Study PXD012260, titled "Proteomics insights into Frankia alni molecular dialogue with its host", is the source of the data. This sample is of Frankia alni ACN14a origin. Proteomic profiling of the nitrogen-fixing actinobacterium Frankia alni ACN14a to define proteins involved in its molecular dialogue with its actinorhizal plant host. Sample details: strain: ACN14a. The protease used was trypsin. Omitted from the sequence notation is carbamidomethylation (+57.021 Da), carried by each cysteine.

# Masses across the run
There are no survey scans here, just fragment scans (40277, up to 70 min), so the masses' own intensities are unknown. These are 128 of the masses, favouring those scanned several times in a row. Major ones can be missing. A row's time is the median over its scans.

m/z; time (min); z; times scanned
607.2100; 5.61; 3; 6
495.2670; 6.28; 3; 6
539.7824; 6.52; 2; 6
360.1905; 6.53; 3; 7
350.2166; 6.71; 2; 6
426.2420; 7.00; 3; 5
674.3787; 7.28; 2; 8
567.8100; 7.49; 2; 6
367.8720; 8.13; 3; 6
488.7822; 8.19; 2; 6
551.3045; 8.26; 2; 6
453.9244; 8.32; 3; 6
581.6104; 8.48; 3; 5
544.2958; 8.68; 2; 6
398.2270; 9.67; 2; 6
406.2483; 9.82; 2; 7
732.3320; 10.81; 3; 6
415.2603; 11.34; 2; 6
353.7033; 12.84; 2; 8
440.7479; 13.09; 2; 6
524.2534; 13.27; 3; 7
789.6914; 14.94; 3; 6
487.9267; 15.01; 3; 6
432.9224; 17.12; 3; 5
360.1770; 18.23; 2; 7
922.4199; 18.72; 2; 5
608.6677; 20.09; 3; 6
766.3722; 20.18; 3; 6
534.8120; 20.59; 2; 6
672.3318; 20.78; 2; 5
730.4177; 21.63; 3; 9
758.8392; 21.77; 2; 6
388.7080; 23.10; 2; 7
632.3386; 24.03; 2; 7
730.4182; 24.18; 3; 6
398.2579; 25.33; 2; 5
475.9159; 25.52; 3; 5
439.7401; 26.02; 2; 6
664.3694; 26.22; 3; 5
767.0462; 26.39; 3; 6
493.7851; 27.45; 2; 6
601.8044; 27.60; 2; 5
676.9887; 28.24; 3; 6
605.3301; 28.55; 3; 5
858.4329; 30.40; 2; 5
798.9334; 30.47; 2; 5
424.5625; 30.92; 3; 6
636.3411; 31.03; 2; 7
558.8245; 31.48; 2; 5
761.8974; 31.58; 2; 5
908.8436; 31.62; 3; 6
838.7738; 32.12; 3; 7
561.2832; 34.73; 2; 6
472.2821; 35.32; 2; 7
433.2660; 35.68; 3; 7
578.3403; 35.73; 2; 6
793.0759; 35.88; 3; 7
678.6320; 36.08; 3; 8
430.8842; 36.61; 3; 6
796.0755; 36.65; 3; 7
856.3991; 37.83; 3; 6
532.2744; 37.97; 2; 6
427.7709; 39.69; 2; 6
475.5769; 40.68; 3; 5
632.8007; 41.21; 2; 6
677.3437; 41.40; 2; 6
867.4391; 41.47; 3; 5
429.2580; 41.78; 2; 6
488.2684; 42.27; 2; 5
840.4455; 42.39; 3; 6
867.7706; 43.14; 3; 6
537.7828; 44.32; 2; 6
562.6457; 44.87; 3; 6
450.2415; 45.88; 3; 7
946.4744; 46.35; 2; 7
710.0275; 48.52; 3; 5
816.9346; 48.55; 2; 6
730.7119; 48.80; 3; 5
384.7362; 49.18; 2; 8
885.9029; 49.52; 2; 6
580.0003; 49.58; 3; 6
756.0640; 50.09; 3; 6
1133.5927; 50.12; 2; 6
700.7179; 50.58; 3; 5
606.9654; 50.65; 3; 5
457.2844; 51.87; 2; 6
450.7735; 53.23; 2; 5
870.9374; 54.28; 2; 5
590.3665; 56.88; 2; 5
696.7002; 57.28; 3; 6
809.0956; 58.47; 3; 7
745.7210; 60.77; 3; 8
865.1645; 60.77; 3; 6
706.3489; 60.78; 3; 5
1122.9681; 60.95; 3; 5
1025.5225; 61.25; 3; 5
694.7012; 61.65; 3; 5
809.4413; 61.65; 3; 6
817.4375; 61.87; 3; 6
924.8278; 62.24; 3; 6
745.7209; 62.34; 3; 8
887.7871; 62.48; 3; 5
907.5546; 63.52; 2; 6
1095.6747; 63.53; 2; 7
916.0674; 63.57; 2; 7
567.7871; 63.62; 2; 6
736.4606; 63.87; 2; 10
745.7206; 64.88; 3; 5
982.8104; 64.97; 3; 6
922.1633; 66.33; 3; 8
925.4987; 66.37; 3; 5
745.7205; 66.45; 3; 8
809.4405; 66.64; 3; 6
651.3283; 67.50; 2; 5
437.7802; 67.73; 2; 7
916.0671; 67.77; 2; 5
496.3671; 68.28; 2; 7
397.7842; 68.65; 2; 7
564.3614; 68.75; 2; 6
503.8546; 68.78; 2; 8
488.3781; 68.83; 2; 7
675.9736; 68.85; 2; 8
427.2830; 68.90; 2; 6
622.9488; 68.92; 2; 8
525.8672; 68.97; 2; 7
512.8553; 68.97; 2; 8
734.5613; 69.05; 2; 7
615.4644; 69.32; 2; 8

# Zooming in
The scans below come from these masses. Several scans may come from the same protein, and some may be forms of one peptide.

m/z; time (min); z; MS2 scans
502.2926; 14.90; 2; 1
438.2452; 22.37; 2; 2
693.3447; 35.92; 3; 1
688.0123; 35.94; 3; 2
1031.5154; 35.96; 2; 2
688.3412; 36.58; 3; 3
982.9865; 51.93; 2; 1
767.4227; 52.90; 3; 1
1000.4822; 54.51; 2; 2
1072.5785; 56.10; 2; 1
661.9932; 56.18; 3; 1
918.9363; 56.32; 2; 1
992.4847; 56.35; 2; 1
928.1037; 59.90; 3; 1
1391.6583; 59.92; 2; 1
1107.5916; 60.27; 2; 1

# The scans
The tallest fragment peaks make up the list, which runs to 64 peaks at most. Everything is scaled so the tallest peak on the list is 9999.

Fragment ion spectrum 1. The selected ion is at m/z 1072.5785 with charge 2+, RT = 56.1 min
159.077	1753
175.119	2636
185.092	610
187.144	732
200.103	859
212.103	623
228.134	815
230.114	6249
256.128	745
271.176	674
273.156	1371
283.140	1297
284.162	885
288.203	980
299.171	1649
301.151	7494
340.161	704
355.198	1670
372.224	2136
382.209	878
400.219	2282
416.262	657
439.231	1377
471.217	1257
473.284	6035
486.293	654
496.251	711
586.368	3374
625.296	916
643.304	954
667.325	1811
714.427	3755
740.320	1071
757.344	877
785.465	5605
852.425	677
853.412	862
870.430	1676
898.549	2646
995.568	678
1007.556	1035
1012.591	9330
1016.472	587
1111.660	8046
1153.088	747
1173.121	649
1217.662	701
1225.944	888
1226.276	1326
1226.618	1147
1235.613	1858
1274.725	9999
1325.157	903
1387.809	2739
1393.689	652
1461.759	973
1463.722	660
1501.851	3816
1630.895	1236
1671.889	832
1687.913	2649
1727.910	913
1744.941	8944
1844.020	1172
Ions assigned: y1 (175.119) | y2 (288.203) | y3 (416.262) | y4 (473.284) | y5 (586.368) | y6 (714.427) | y7 (785.465) | y8 (898.549) | y9 (1012.591) | y10 (1111.660) | y11 (1274.725) | y12 (1387.809) | y13 (1501.851) | y14 (1630.895) | y15 (1687.913) | y16 (1744.941) | y17 (1844.020) | b2 (159.077) | b3 (230.114) | b4 (301.151) | b5 (400.219) | b8 (643.304) | b9 (757.344) | b10 (870.430) | y2-NH3 (271.176) | y9-NH3 (995.568) | y16-NH3 (1727.910) | b3-H2O (212.103) | b4-H2O (283.140) | b5-H2O (382.209) | b6-H2O (439.231) | b7-H2O (496.251) | b8-H2O (625.296) | b9-NH3 (740.320) | b10-H2O (852.425) | b10-NH3 (853.412) | b11-NH3 (1016.472) | a4 (273.156) | a5 (372.224) | int. AQ (200.103) | int. NL (228.134) | int. NLA (299.171)
Call: TGAAVGGENLYVNLAQIGQIR, confident, 99%
Protein: Tellurium resistance protein terA (Partial) (terA, Q0RDE9)

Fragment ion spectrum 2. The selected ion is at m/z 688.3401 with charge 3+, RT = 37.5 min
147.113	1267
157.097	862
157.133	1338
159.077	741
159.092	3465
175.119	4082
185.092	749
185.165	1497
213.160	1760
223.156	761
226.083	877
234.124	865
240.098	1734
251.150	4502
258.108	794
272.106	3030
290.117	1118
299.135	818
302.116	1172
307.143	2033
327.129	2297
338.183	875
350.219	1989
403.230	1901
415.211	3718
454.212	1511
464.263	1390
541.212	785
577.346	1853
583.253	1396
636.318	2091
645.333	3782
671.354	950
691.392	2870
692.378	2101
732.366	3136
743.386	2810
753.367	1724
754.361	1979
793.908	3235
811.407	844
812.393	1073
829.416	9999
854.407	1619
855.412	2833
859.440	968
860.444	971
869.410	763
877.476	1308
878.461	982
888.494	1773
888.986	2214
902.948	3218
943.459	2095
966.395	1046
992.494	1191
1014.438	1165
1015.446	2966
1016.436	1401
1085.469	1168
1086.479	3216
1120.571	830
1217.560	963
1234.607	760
Ions assigned: y1 (147.113) | y3 (403.230) | y6 (645.333) | y7 (732.366) | y8 (829.416) | y8++ (415.211) | y9 (943.459) | b2 (251.150) | b3 (350.219) | b4 (464.263) | b5 (577.346) | b6 (691.392) | b7 (877.476) | b8 (992.494) | b10 (1234.607) | y8-H2O (811.407) | y8-NH3 (812.393) | b7-NH3 (860.444) | b10-NH3 (1217.560) | a2 (223.156) | int. PS-CO (157.097) | int. PS (185.092) | int. NPS (299.135) | int. WN[Deamidated] (302.116) | immonium W (159.092)
Call: LHVNLNWN[Deamidated]QNPSGGQQQK, possible, 60% or LHVNLN[Deamidated]WNQNPSGGQQQK, unlikely, 35%
The site of the modification is ambiguous.
Protein: Tellurium resistance protein terA (Partial) (terA, Q0RDE9)

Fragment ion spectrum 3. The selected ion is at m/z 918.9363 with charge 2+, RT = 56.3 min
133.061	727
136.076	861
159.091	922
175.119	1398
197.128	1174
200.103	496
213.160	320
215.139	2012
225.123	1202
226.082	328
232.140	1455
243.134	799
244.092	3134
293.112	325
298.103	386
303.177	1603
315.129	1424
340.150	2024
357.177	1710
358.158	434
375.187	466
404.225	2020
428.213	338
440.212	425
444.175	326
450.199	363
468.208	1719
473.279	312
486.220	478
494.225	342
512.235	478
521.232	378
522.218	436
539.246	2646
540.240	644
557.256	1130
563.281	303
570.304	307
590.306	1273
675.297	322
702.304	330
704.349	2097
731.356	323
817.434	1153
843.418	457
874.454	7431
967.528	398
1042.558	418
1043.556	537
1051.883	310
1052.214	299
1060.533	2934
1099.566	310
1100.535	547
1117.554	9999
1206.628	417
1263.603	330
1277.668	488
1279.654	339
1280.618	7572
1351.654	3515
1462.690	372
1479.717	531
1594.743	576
Ions assigned: y1 (175.119) | y2 (232.140) | y3 (303.177) | y4 (404.225) | y5 (590.306) | y6 (704.349) | y7 (817.434) | y8 (874.454) | y9 (1060.533) | y10 (1117.554) | y11 (1280.618) | y12 (1351.654) | y13 (1479.717) | y14 (1594.743) | b2 (243.134) | b3 (358.158) | b4 (486.220) | b5 (557.256) | y10-NH3 (1100.535) | y13-NH3 (1462.690) | y13-H2O++ (731.356) | b2-H2O (225.123) | b3-H2O (340.150) | b4-H2O (468.208) | b5-H2O (539.246) | b6-H2O (702.304) | a2 (215.139) | int. QA (200.103) | int. DQ (244.092) | int. DQA (315.129) | int. LDQ (357.177) | int. LDQA (428.213) | immonium Y (136.076) | immonium W (159.091)
Call: ELDQAYGWGLNWTAGR, confident, 99%
Protein: Tellurium resistance protein terA (Partial) (terA, Q0RDE9)

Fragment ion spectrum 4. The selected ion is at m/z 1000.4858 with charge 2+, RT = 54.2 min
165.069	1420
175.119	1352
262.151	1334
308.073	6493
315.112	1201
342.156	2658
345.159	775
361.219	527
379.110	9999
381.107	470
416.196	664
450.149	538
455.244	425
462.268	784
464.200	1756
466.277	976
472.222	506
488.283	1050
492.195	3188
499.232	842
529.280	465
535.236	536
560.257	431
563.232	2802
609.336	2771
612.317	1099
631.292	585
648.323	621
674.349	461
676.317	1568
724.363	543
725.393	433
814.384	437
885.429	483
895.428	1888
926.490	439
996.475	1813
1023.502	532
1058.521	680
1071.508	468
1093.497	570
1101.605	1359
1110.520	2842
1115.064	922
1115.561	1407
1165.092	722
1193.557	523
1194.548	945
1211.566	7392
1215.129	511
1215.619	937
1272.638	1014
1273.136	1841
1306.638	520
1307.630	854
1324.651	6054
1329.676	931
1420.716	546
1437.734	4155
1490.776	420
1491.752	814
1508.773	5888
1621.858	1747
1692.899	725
Ions assigned: y1 (175.119) | y2 (262.151) | y3 (361.219) | y4 (462.268) | y5 (609.336) | y6 (724.363) | y8 (895.428) | y9 (996.475) | y10 (1110.520) | y11 (1211.566) | y12 (1324.651) | y13 (1437.734) | y14 (1508.773) | y15 (1621.858) | y16 (1692.899) | b2 (308.073) | b3 (379.110) | b4 (492.195) | b5 (563.232) | b6 (676.317) | y10-NH3 (1093.497) | y11-H2O (1193.557) | y11-NH3 (1194.548) | y12-H2O (1306.638) | y12-NH3 (1307.630) | y13-NH3 (1420.716) | y14-NH3 (1491.752) | b3-CH4SO (315.112) | b5-CH4SO (499.232) | b6-CH4SO (612.317) | a4 (464.200) | a5 (535.236) | a6 (648.323) | int. CAI (345.159) | int. CAIA (416.196)
Call: M[Oxidation]CAIALLTNTGNDFTVSR, confident, 99%
Protein: Tellurium resistance protein terA (Partial) (terA, Q0RDE9)

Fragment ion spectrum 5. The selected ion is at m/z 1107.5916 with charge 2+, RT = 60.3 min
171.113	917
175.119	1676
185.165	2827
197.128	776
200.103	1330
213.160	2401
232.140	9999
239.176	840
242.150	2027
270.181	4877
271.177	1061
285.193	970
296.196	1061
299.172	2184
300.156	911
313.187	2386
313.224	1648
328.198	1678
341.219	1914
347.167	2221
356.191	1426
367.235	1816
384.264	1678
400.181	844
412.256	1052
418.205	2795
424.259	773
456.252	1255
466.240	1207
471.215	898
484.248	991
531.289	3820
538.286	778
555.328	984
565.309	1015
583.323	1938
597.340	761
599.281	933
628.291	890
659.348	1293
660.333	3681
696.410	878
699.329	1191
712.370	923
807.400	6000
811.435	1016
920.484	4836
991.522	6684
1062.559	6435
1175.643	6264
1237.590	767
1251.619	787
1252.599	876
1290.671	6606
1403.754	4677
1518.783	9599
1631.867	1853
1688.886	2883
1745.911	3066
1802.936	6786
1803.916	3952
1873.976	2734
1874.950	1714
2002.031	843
Ions assigned: y1 (175.119) | y2 (232.140) | y3 (347.167) | y4 (418.205) | y5 (531.289) | y6 (660.333) | y7 (807.400) | y8 (920.484) | y9 (991.522) | y10 (1062.559) | y11 (1175.643) | y12 (1290.671) | y13 (1403.754) | y14 (1518.783) | y15 (1631.867) | y16 (1688.886) | y17 (1745.911) | y18 (1802.936) | y19 (1873.976) | y21 (2002.031) | b2 (213.160) | b3 (270.181) | b4 (341.219) | b5 (412.256) | b8 (583.323) | b9 (696.410) | b10 (811.435) | b8-H2O (565.309) | a2 (185.165) | a4 (313.224) | a5 (384.264) | a8 (555.328) | int. LG (171.113) | int. GAA (200.103) | int. LGA (242.150) | int. DLA (300.156) | int. LGAA (313.187)
Call: VLGAAGGGIDLDLAALFELADGR, confident, 99%
Protein: Tellurium resistance protein terA (Partial) (terA, Q0RDE9)

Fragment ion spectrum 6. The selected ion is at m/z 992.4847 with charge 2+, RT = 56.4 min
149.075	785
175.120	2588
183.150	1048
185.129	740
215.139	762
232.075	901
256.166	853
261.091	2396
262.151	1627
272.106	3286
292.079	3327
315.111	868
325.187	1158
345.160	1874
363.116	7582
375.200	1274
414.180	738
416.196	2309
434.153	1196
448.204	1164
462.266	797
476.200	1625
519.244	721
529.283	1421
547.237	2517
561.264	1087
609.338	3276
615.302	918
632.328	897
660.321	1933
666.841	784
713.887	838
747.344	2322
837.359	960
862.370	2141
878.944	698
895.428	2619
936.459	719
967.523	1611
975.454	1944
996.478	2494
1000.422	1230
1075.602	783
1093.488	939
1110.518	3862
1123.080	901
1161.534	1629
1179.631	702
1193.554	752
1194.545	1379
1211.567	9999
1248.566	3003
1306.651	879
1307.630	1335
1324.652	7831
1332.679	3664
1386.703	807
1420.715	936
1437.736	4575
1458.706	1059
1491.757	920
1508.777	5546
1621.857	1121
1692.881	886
Relative to scan 4, the neutral mass is about 16.00 Da lighter. Shared peaks include that scan's y9, y10, y11, y12, y13, y14, y15 and y16. Shifted by that mass: that scan's b2 to 292.079, b3 to 363.116, b4 to 476.200, b5 to 547.237, b6 to 660.321.
Ions assigned: y1 (175.120) | y2 (262.151) | y4 (462.266) | y5 (609.338) | y8 (895.428) | y9 (996.478) | y10 (1110.518) | y11 (1211.567) | y12 (1324.652) | y13 (1437.736) | y14 (1508.777) | y15 (1621.857) | y16 (1692.881) | b2 (292.079) | b3 (363.116) | b4 (476.200) | b5 (547.237) | b6 (660.321) | y10-NH3 (1093.488) | y11-H2O (1193.554) | y11-NH3 (1194.545) | y12-H2O (1306.651) | y12-NH3 (1307.630) | y13-NH3 (1420.715) | y14-NH3 (1491.757) | a4 (448.204) | a5 (519.244) | a6 (632.328) | int. AI (185.129) | int. LT (215.139) | int. CA (232.075) | int. AIA (256.166) | int. CAI (345.160) | int. CAIA (416.196)
Call: MCAIALLTNTGNDFTVSR, confident, 99%
Protein: Tellurium resistance protein terA (Partial) (terA, Q0RDE9)

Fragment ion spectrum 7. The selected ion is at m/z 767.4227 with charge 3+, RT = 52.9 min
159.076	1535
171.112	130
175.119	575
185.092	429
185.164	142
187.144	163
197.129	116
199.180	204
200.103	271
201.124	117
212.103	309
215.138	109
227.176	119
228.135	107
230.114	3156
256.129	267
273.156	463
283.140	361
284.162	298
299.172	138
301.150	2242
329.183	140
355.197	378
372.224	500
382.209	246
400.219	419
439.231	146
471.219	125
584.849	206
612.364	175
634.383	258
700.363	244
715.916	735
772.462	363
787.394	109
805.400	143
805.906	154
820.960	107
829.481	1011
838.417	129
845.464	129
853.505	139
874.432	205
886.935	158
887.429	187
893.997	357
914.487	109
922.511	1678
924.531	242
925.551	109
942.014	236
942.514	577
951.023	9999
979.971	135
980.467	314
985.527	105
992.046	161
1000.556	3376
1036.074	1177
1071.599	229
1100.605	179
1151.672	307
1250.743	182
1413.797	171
Compared with scan 1, the neutral mass is about 156.10 Da heavier. Shared peaks include scan 1's b2, b3, b4, b5 and y1.
Ions assigned: y1 (175.119) | y10++ (584.849) | y11++ (634.383) | y12++ (715.916) | y13++ (772.462) | y14++ (829.481) | y15++ (893.997) | y16++ (922.511) | y17++ (951.023) | y18++ (1000.556) | y19++ (1036.074) | y20++ (1071.599) | b2 (159.076) | b3 (230.114) | b4 (301.150) | b5 (400.219) | y5-NH3 (612.364) | y7-NH3 (853.505) | y8-NH3 (924.531) | y10-NH3 (1151.672) | y11-NH3 (1250.743) | y12-NH3 (1413.797) | y14-NH3++ (820.960) | y17-H2O++ (942.014) | y17-NH3++ (942.514) | y18-NH3++ (992.046) | b3-H2O (212.103) | b4-H2O (283.140) | b5-H2O (382.209) | b6-H2O (439.231) | a4 (273.156) | a5 (372.224) | int. AV (171.112) | int. AQ (200.103) | int. NL (228.135) | int. NLA (299.172)
Call: TGAAVGGENLYVNLAQIGQIRR, confident, 99%
Protein: Tellurium resistance protein terA (Partial) (terA, Q0RDE9)

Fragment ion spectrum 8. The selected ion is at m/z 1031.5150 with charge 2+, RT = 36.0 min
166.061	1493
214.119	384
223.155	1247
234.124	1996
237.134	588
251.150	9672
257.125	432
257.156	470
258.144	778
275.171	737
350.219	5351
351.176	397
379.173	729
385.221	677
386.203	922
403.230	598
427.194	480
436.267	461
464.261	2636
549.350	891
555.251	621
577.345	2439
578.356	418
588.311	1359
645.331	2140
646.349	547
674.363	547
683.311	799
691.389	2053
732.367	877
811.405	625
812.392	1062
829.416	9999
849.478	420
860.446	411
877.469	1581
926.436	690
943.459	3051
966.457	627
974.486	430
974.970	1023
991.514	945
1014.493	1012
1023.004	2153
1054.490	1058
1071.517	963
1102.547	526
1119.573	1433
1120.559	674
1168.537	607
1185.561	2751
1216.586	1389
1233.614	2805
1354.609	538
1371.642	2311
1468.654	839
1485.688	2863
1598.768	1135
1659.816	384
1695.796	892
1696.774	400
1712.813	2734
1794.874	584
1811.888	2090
Ions assigned: y2 (275.171) | y3 (403.230) | y5 (588.311) | y6 (645.331) | y7 (732.367) | y8 (829.416) | y9 (943.459) | y10 (1071.517) | y11 (1185.561) | y12 (1371.642) | y13 (1485.688) | y14 (1598.768) | y15 (1712.813) | y16 (1811.888) | y17++ (974.970) | b2 (251.150) | b3 (350.219) | b4 (464.261) | b5 (577.345) | b6 (691.389) | b7 (877.469) | b8 (991.514) | b9 (1119.573) | b10 (1233.614) | y2-NH3 (258.144) | y3-H2O (385.221) | y3-NH3 (386.203) | y8-H2O (811.405) | y8-NH3 (812.392) | y9-NH3 (926.436) | y10-NH3 (1054.490) | y11-NH3 (1168.537) | y12-NH3 (1354.609) | y13-NH3 (1468.654) | y15-NH3 (1695.796) | y17-NH3++ (966.457) | b6-NH3 (674.363) | b7-NH3 (860.446) | b8-NH3 (974.486) | b9-NH3 (1102.547) | b10-NH3 (1216.586) | a2 (223.155) | a4 (436.267) | a5 (549.350) | a7 (849.478) | prec-NH3++ (1023.004) | int. VN (214.119) | int. HV (237.134) | int. QQ (257.125) | int. HVN (351.176) | int. QNPS (427.194) | int. PSGGQQ (555.251)
Call: LHVNLNWNQNPSGGQQQK, confident, 99%
Protein: Tellurium resistance protein terA (Partial) (terA, Q0RDE9)

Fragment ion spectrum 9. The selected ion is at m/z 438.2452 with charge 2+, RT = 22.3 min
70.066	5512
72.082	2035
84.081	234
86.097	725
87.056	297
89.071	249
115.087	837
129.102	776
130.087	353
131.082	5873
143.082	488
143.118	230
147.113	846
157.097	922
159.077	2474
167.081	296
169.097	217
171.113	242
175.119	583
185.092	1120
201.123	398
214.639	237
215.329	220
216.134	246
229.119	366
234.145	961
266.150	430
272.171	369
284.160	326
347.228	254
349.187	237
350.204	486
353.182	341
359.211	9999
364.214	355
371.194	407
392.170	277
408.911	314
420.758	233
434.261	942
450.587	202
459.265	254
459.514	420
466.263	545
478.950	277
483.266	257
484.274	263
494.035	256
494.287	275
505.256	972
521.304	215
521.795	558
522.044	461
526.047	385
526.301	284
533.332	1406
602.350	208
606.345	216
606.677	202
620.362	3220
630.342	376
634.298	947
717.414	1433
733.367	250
Ions assigned: y1 (147.113) | y2 (234.145) | y3 (347.228) | y4 (434.261) | y5 (533.332) | y6 (620.362) | y7 (717.414) | y7++ (359.211) | b2 (159.077) | y1-H2O (129.102) | y1-NH3 (130.087) | y2-H2O (216.134) | y6-H2O (602.350) | y7-H2O++ (350.204) | a2 (131.082) | int. PS-CO (157.097) | int. PS-H2O (167.081) | int. AP (169.097) | int. PS (185.092) | int. SL (201.123) | int. PSV-H2O (266.150) | int. PSV (284.160) | int. PSVS (371.194) | int. PSVSL (484.274) | immonium P (70.066) | immonium V (72.082) | immonium K-NH3 (84.081) | immonium L/I (86.097)
Call: SAPSVSLSK, confident, 99%
Protein: Tellurium resistance protein terA (Partial) (terA, Q0RDE9)

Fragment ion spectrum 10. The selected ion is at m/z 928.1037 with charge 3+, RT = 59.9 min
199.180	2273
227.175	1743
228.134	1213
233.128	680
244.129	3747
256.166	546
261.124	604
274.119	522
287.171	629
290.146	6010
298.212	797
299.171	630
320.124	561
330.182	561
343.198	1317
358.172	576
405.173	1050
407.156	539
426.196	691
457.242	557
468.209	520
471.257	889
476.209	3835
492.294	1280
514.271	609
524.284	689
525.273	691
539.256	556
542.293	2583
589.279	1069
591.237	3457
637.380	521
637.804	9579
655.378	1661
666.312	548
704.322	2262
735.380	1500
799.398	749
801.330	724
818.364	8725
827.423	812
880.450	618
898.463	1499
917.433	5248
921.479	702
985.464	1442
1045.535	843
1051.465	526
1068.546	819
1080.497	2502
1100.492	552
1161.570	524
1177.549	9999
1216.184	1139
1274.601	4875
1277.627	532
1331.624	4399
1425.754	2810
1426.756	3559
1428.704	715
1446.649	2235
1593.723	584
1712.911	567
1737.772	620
Ions assigned: y2 (290.146) | y3 (405.173) | y4 (476.209) | y5 (591.237) | y6 (704.322) | y7 (818.364) | y8 (917.433) | y9 (1080.497) | y10 (1177.549) | y10++ (589.279) | y11 (1274.601) | y11++ (637.804) | y12 (1331.624) | y12++ (666.312) | y13 (1446.649) | y14 (1593.723) | y16 (1737.772) | b3 (244.129) | b4 (343.198) | b5 (471.257) | b6 (542.293) | b7 (655.378) | b9 (827.423) | b10 (898.463) | b11 (1045.535) | y7-NH3 (801.330) | b6-H2O (524.284) | b10-H2O (880.450) | int. VQ (228.134) | int. PY-CO (233.128) | int. GVV (256.166) | int. PY (261.124) | int. VQA (299.171) | int. FDG (320.124) | int. GSFD (407.156) | int. PPYV (457.242)
Call: SGVVQALGDAFGSFDGPPYVNLDADDR, confident, 99%
Protein: Tellurium resistance protein terA (Partial) (terA, Q0RDE9)

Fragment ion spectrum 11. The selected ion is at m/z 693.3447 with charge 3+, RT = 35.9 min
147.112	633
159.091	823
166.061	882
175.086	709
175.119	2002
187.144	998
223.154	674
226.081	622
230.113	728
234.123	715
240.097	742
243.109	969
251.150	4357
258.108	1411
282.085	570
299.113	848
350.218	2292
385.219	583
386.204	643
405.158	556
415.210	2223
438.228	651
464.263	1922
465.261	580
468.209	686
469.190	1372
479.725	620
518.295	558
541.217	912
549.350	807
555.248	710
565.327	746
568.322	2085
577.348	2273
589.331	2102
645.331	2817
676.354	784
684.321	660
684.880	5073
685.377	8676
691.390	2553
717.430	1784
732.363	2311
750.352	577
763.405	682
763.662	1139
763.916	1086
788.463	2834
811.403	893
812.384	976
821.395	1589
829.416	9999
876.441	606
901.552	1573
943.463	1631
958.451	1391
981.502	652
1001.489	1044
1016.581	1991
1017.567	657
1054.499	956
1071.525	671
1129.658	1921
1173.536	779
Relative to scan 8, the neutral mass is about 16.00 Da heavier. Recurring here: scan 8's b4, b5, b6, y6, y7, y8, y9 and y10.
Ions assigned: y1 (147.112) | y6 (645.331) | y7 (732.363) | y8 (829.416) | y8++ (415.210) | y9 (943.463) | y10 (1071.525) | b2 (251.150) | b3 (350.218) | b4 (464.263) | b5 (577.348) | b6 (691.390) | y3-H2O (385.219) | y3-NH3 (386.204) | y8-H2O (811.403) | y8-NH3 (812.384) | y10-NH3 (1054.499) | b7-NH3 (876.441) | b7-H2O++ (438.228) | a2 (223.154) | a5 (549.350) | int. NQ (243.109) | int. PSGGQQ (555.248) | immonium W (159.091)
Call: LHVNLNW[Oxidation]NQNPSGGQQQK, likely, 75% or anything else, unlikely, 25%
Protein: Tellurium resistance protein terA (Partial) (terA, Q0RDE9), if the peptide is right

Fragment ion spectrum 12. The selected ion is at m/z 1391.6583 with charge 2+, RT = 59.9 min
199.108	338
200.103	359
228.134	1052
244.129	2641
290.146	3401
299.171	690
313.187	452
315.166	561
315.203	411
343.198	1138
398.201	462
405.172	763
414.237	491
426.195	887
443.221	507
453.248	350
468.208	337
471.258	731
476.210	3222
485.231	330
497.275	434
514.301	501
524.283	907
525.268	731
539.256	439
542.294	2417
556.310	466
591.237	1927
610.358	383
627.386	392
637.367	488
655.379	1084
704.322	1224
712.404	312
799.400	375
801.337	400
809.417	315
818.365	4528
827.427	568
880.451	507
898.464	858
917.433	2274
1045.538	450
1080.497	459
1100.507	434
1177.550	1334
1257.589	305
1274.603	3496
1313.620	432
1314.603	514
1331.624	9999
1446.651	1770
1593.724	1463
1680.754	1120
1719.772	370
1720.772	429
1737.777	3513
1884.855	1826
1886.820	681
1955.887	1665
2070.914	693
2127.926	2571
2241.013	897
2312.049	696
The same neutral mass as scan 10, at another charge and at about the same time. The peaks in common include that scan's y8, y9, y10, y11, y12, y13, y14 and y16.
Ions assigned: y2 (290.146) | y3 (405.172) | y4 (476.210) | y5 (591.237) | y6 (704.322) | y7 (818.365) | y8 (917.433) | y9 (1080.497) | y10 (1177.550) | y11 (1274.603) | y12 (1331.624) | y13 (1446.651) | y14 (1593.724) | y15 (1680.754) | y16 (1737.777) | y17 (1884.855) | y18 (1955.887) | y19 (2070.914) | y20 (2127.926) | y21 (2241.013) | y22 (2312.049) | b3 (244.129) | b4 (343.198) | b5 (471.258) | b6 (542.294) | b7 (655.379) | b8 (712.404) | b9 (827.427) | b10 (898.464) | b11 (1045.538) | y7-NH3 (801.337) | y12-H2O (1313.620) | y12-NH3 (1314.603) | y16-H2O (1719.772) | b5-H2O (453.248) | b6-H2O (524.283) | b6-NH3 (525.268) | b7-H2O (637.367) | b9-H2O (809.417) | b10-H2O (880.451) | a4 (315.203) | a6 (514.301) | a7 (627.386) | int. QA (200.103) | int. VQ (228.134) | int. VQA (299.171) | int. QAL (313.187) | y16-H2O 13C (1720.772)
Call: SGVVQALGDAFGSFDGPPYVNLDADDR, confident, 99%
Protein: Tellurium resistance protein terA (Partial) (terA, Q0RDE9)

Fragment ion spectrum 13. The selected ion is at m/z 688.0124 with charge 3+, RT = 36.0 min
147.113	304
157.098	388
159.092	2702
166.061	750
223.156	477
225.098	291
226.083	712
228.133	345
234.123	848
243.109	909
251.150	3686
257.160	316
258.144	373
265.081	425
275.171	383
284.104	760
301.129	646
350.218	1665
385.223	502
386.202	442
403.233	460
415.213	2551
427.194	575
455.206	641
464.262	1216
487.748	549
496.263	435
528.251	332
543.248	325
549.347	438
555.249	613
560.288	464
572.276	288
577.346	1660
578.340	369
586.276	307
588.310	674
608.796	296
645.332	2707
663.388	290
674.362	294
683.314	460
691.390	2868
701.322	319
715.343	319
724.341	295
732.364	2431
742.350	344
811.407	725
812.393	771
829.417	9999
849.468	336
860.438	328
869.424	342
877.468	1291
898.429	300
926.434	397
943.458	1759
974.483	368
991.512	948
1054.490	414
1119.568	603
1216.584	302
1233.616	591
Same neutral mass as scan 8, at another charge and at about the same time. Shared peaks include that scan's b10, y2, y3, y5, y6, y7, y8 and y9.
Ions assigned: y1 (147.113) | y2 (275.171) | y3 (403.233) | y5 (588.310) | y6 (645.332) | y7 (732.364) | y8 (829.417) | y8++ (415.213) | y9 (943.458) | b2 (251.150) | b3 (350.218) | b4 (464.262) | b5 (577.346) | b6 (691.390) | b7 (877.468) | b8 (991.512) | b8++ (496.263) | b9 (1119.568) | b9++ (560.288) | b10 (1233.616) | y2-H2O (257.160) | y2-NH3 (258.144) | y3-H2O (385.223) | y3-NH3 (386.202) | y7-NH3 (715.343) | y8-H2O (811.407) | y8-NH3 (812.393) | y9-NH3 (926.434) | y10-NH3 (1054.490) | b6-NH3 (674.362) | b7-NH3 (860.438) | b8-NH3 (974.483) | b8-NH3++ (487.748) | b10-NH3 (1216.584) | b10-NH3++ (608.796) | a2 (223.156) | a5 (549.347) | a7 (849.468) | int. NL (228.133) | int. NQ (243.109) | int. NW (301.129) | int. QNPS (427.194) | int. PSGGQQ (555.249) | immonium W (159.092)
Call: LHVNLNWNQNPSGGQQQK, confident, 99%
Protein: Tellurium resistance protein terA (Partial) (terA, Q0RDE9)

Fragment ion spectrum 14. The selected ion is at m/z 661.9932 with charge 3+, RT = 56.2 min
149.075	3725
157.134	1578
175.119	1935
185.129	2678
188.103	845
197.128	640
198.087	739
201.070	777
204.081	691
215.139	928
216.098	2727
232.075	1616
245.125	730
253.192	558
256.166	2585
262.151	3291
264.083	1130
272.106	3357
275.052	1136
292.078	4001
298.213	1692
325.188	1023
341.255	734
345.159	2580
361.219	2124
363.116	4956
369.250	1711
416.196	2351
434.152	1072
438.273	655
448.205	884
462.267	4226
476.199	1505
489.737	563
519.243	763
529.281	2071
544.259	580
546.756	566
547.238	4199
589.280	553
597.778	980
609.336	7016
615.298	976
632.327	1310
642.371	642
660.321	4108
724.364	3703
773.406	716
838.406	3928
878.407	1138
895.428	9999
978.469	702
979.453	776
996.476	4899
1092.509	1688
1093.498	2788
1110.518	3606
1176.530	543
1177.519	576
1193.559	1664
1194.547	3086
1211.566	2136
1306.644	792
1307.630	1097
The same neutral mass as scan 6, at another charge and at about the same time. Shared peaks include that scan's y1, y2, y4, y5, y8, y9, y10 and y11.
Ions assigned: y1 (175.119) | y2 (262.151) | y3 (361.219) | y4 (462.267) | y5 (609.336) | y6 (724.364) | y7 (838.406) | y8 (895.428) | y9 (996.476) | y10 (1110.518) | y11 (1211.566) | b2 (292.078) | b3 (363.116) | b4 (476.199) | b5 (547.238) | b6 (660.321) | b7 (773.406) | y2-NH3 (245.125) | y8-NH3 (878.407) | y9-H2O (978.469) | y9-NH3 (979.453) | y9-H2O++ (489.737) | y10-H2O (1092.509) | y10-NH3 (1093.498) | y10-H2O++ (546.756) | y11-H2O (1193.559) | y11-NH3 (1194.547) | y11-NH3++ (597.778) | y12-H2O (1306.644) | y12-NH3 (1307.630) | a2 (264.083) | a4 (448.205) | a5 (519.243) | a6 (632.327) | int. AI-CO (157.134) | int. AI (185.129) | int. TN-CO (188.103) | int. LT-H2O (197.128) | int. TN-H2O (198.087) | int. CA-CO (204.081) | int. LT (215.139) | int. TN (216.098) | int. CA (232.075) | int. AIA (256.166) | int. IAL (298.213) | int. CAI (345.159) | int. AIAL (369.250) | int. CAIA (416.196)
Call: MCAIALLTNTGNDFTVSR, confident, 99%
Protein: Tellurium resistance protein terA (Partial) (terA, Q0RDE9)

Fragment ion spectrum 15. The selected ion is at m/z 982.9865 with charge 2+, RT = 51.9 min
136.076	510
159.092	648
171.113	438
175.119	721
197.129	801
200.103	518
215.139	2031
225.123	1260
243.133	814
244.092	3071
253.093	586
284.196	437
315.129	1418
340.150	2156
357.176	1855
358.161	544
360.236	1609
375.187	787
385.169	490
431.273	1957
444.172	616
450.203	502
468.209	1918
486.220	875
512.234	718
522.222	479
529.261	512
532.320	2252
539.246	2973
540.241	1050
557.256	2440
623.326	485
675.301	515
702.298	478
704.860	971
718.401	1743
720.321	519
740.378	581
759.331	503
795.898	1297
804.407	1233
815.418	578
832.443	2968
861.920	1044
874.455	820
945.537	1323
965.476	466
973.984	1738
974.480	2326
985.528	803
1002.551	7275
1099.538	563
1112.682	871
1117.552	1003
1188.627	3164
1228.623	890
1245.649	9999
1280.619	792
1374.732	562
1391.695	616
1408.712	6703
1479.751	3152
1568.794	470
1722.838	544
Relative to scan 3, the neutral mass is about 128.10 Da heavier. Recurring here: that scan's b2, b3, b4 and b5. Moved by the same mass: scan 3's y2 to 360.236 (y3 here), y3 to 431.273 (y4 here), y4 to 532.320 (y5 here), y5 to 718.401 (y6 here), y6 to 832.443 (y7 here).
Ions assigned: y3 (360.236) | y4 (431.273) | y5 (532.320) | y6 (718.401) | y7 (832.443) | y9 (1002.551) | y10 (1188.627) | y11 (1245.649) | y11++ (623.326) | y12 (1408.712) | y12++ (704.860) | y13 (1479.751) | y13++ (740.378) | y14++ (804.407) | y15 (1722.838) | y15++ (861.920) | b2 (243.133) | b3 (358.161) | b4 (486.220) | b5 (557.256) | b6 (720.321) | y7-NH3 (815.418) | y9-NH3 (985.528) | y11-NH3 (1228.623) | y12-NH3 (1391.695) | y14-NH3++ (795.898) | b2-H2O (225.123) | b3-H2O (340.150) | b4-H2O (468.209) | b5-H2O (539.246) | b7-H2O (759.331) | a2 (215.139) | a5 (529.261) | prec-H2O++ (973.984) | prec-NH3++ (974.480) | int. GL (171.113) | int. QA (200.103) | int. DQ (244.092) | int. DQA (315.129) | int. LDQ (357.176) | immonium Y (136.076) | immonium W (159.092)
Call: ELDQAYGWGLNWTAGRK, confident, 99%
Protein: Tellurium resistance protein terA (Partial) (terA, Q0RDE9)

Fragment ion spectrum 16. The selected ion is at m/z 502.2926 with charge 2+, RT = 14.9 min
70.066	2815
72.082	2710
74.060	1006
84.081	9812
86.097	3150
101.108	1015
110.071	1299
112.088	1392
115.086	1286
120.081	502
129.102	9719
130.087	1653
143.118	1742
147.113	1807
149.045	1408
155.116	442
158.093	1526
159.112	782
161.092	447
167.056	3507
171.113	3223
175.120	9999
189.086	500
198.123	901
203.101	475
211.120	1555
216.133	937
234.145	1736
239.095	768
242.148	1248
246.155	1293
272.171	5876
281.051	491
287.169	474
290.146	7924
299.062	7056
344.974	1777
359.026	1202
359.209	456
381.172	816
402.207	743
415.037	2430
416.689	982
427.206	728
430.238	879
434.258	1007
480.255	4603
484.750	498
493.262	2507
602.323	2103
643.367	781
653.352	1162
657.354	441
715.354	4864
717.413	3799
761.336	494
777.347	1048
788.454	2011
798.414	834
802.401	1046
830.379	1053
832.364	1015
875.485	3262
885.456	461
Compared with scan 9, this peptide measures about 128.09 Da heavier. Shared peaks include that scan's y1, y2, y4, y7 and y7++. Moved by the same mass: that scan's b2 to 287.169 (b3 here).
Ions assigned: y1 (147.113) | y2 (234.145) | y4 (434.258) | y7 (717.413) | y7++ (359.209) | y8 (788.454) | y9 (875.485) | b2 (216.133) | b3 (287.169) | b7 (657.354) | y1-H2O (129.102) | y1-NH3 (130.087) | b2-H2O (198.123) | a1 (101.108) | immonium P (70.066) | immonium V (72.082) | immonium K-NH3 (84.081) | immonium L/I (86.097)
Call: KSAPSVSLSK, confident, 99%
Protein: Tellurium resistance protein terA (Partial) (terA, Q0RDE9)

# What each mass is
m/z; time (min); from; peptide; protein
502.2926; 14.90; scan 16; KSAPSVSLSK; terA
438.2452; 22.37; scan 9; SAPSVSLSK; terA
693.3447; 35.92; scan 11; LHVNLNW[Oxidation]NQNPSGGQQQK (uncertain); terA, if the peptide is right
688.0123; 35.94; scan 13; LHVNLNWNQNPSGGQQQK; terA
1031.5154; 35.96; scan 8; LHVNLNWNQNPSGGQQQK; terA
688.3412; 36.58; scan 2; LHVNLNWN[Deamidated]QNPSGGQQQK (site uncertain); terA
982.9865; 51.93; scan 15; ELDQAYGWGLNWTAGRK; terA
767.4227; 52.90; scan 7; TGAAVGGENLYVNLAQIGQIRR; terA
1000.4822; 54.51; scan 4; M[Oxidation]CAIALLTNTGNDFTVSR; terA
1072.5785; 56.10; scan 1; TGAAVGGENLYVNLAQIGQIR; terA
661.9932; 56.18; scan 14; MCAIALLTNTGNDFTVSR; terA
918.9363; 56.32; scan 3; ELDQAYGWGLNWTAGR; terA
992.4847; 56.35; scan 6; MCAIALLTNTGNDFTVSR; terA
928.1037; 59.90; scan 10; SGVVQALGDAFGSFDGPPYVNLDADDR; terA
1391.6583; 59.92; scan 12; SGVVQALGDAFGSFDGPPYVNLDADDR; terA
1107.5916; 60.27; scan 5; VLGAAGGGIDLDLAALFELADGR; terA

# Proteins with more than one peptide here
- Scans 1, 2, 3, 4, 5, 6, 7, 8, 9, 10, 12, 13, 14, 15 and 16: 10 peptides of Tellurium resistance protein terA (Partial) (terA, Q0RDE9). These scans cover residues 28-37, 44-61, 68-139, 183-200 and 210-226 of its 226 residues. Scan 11 may belong here too.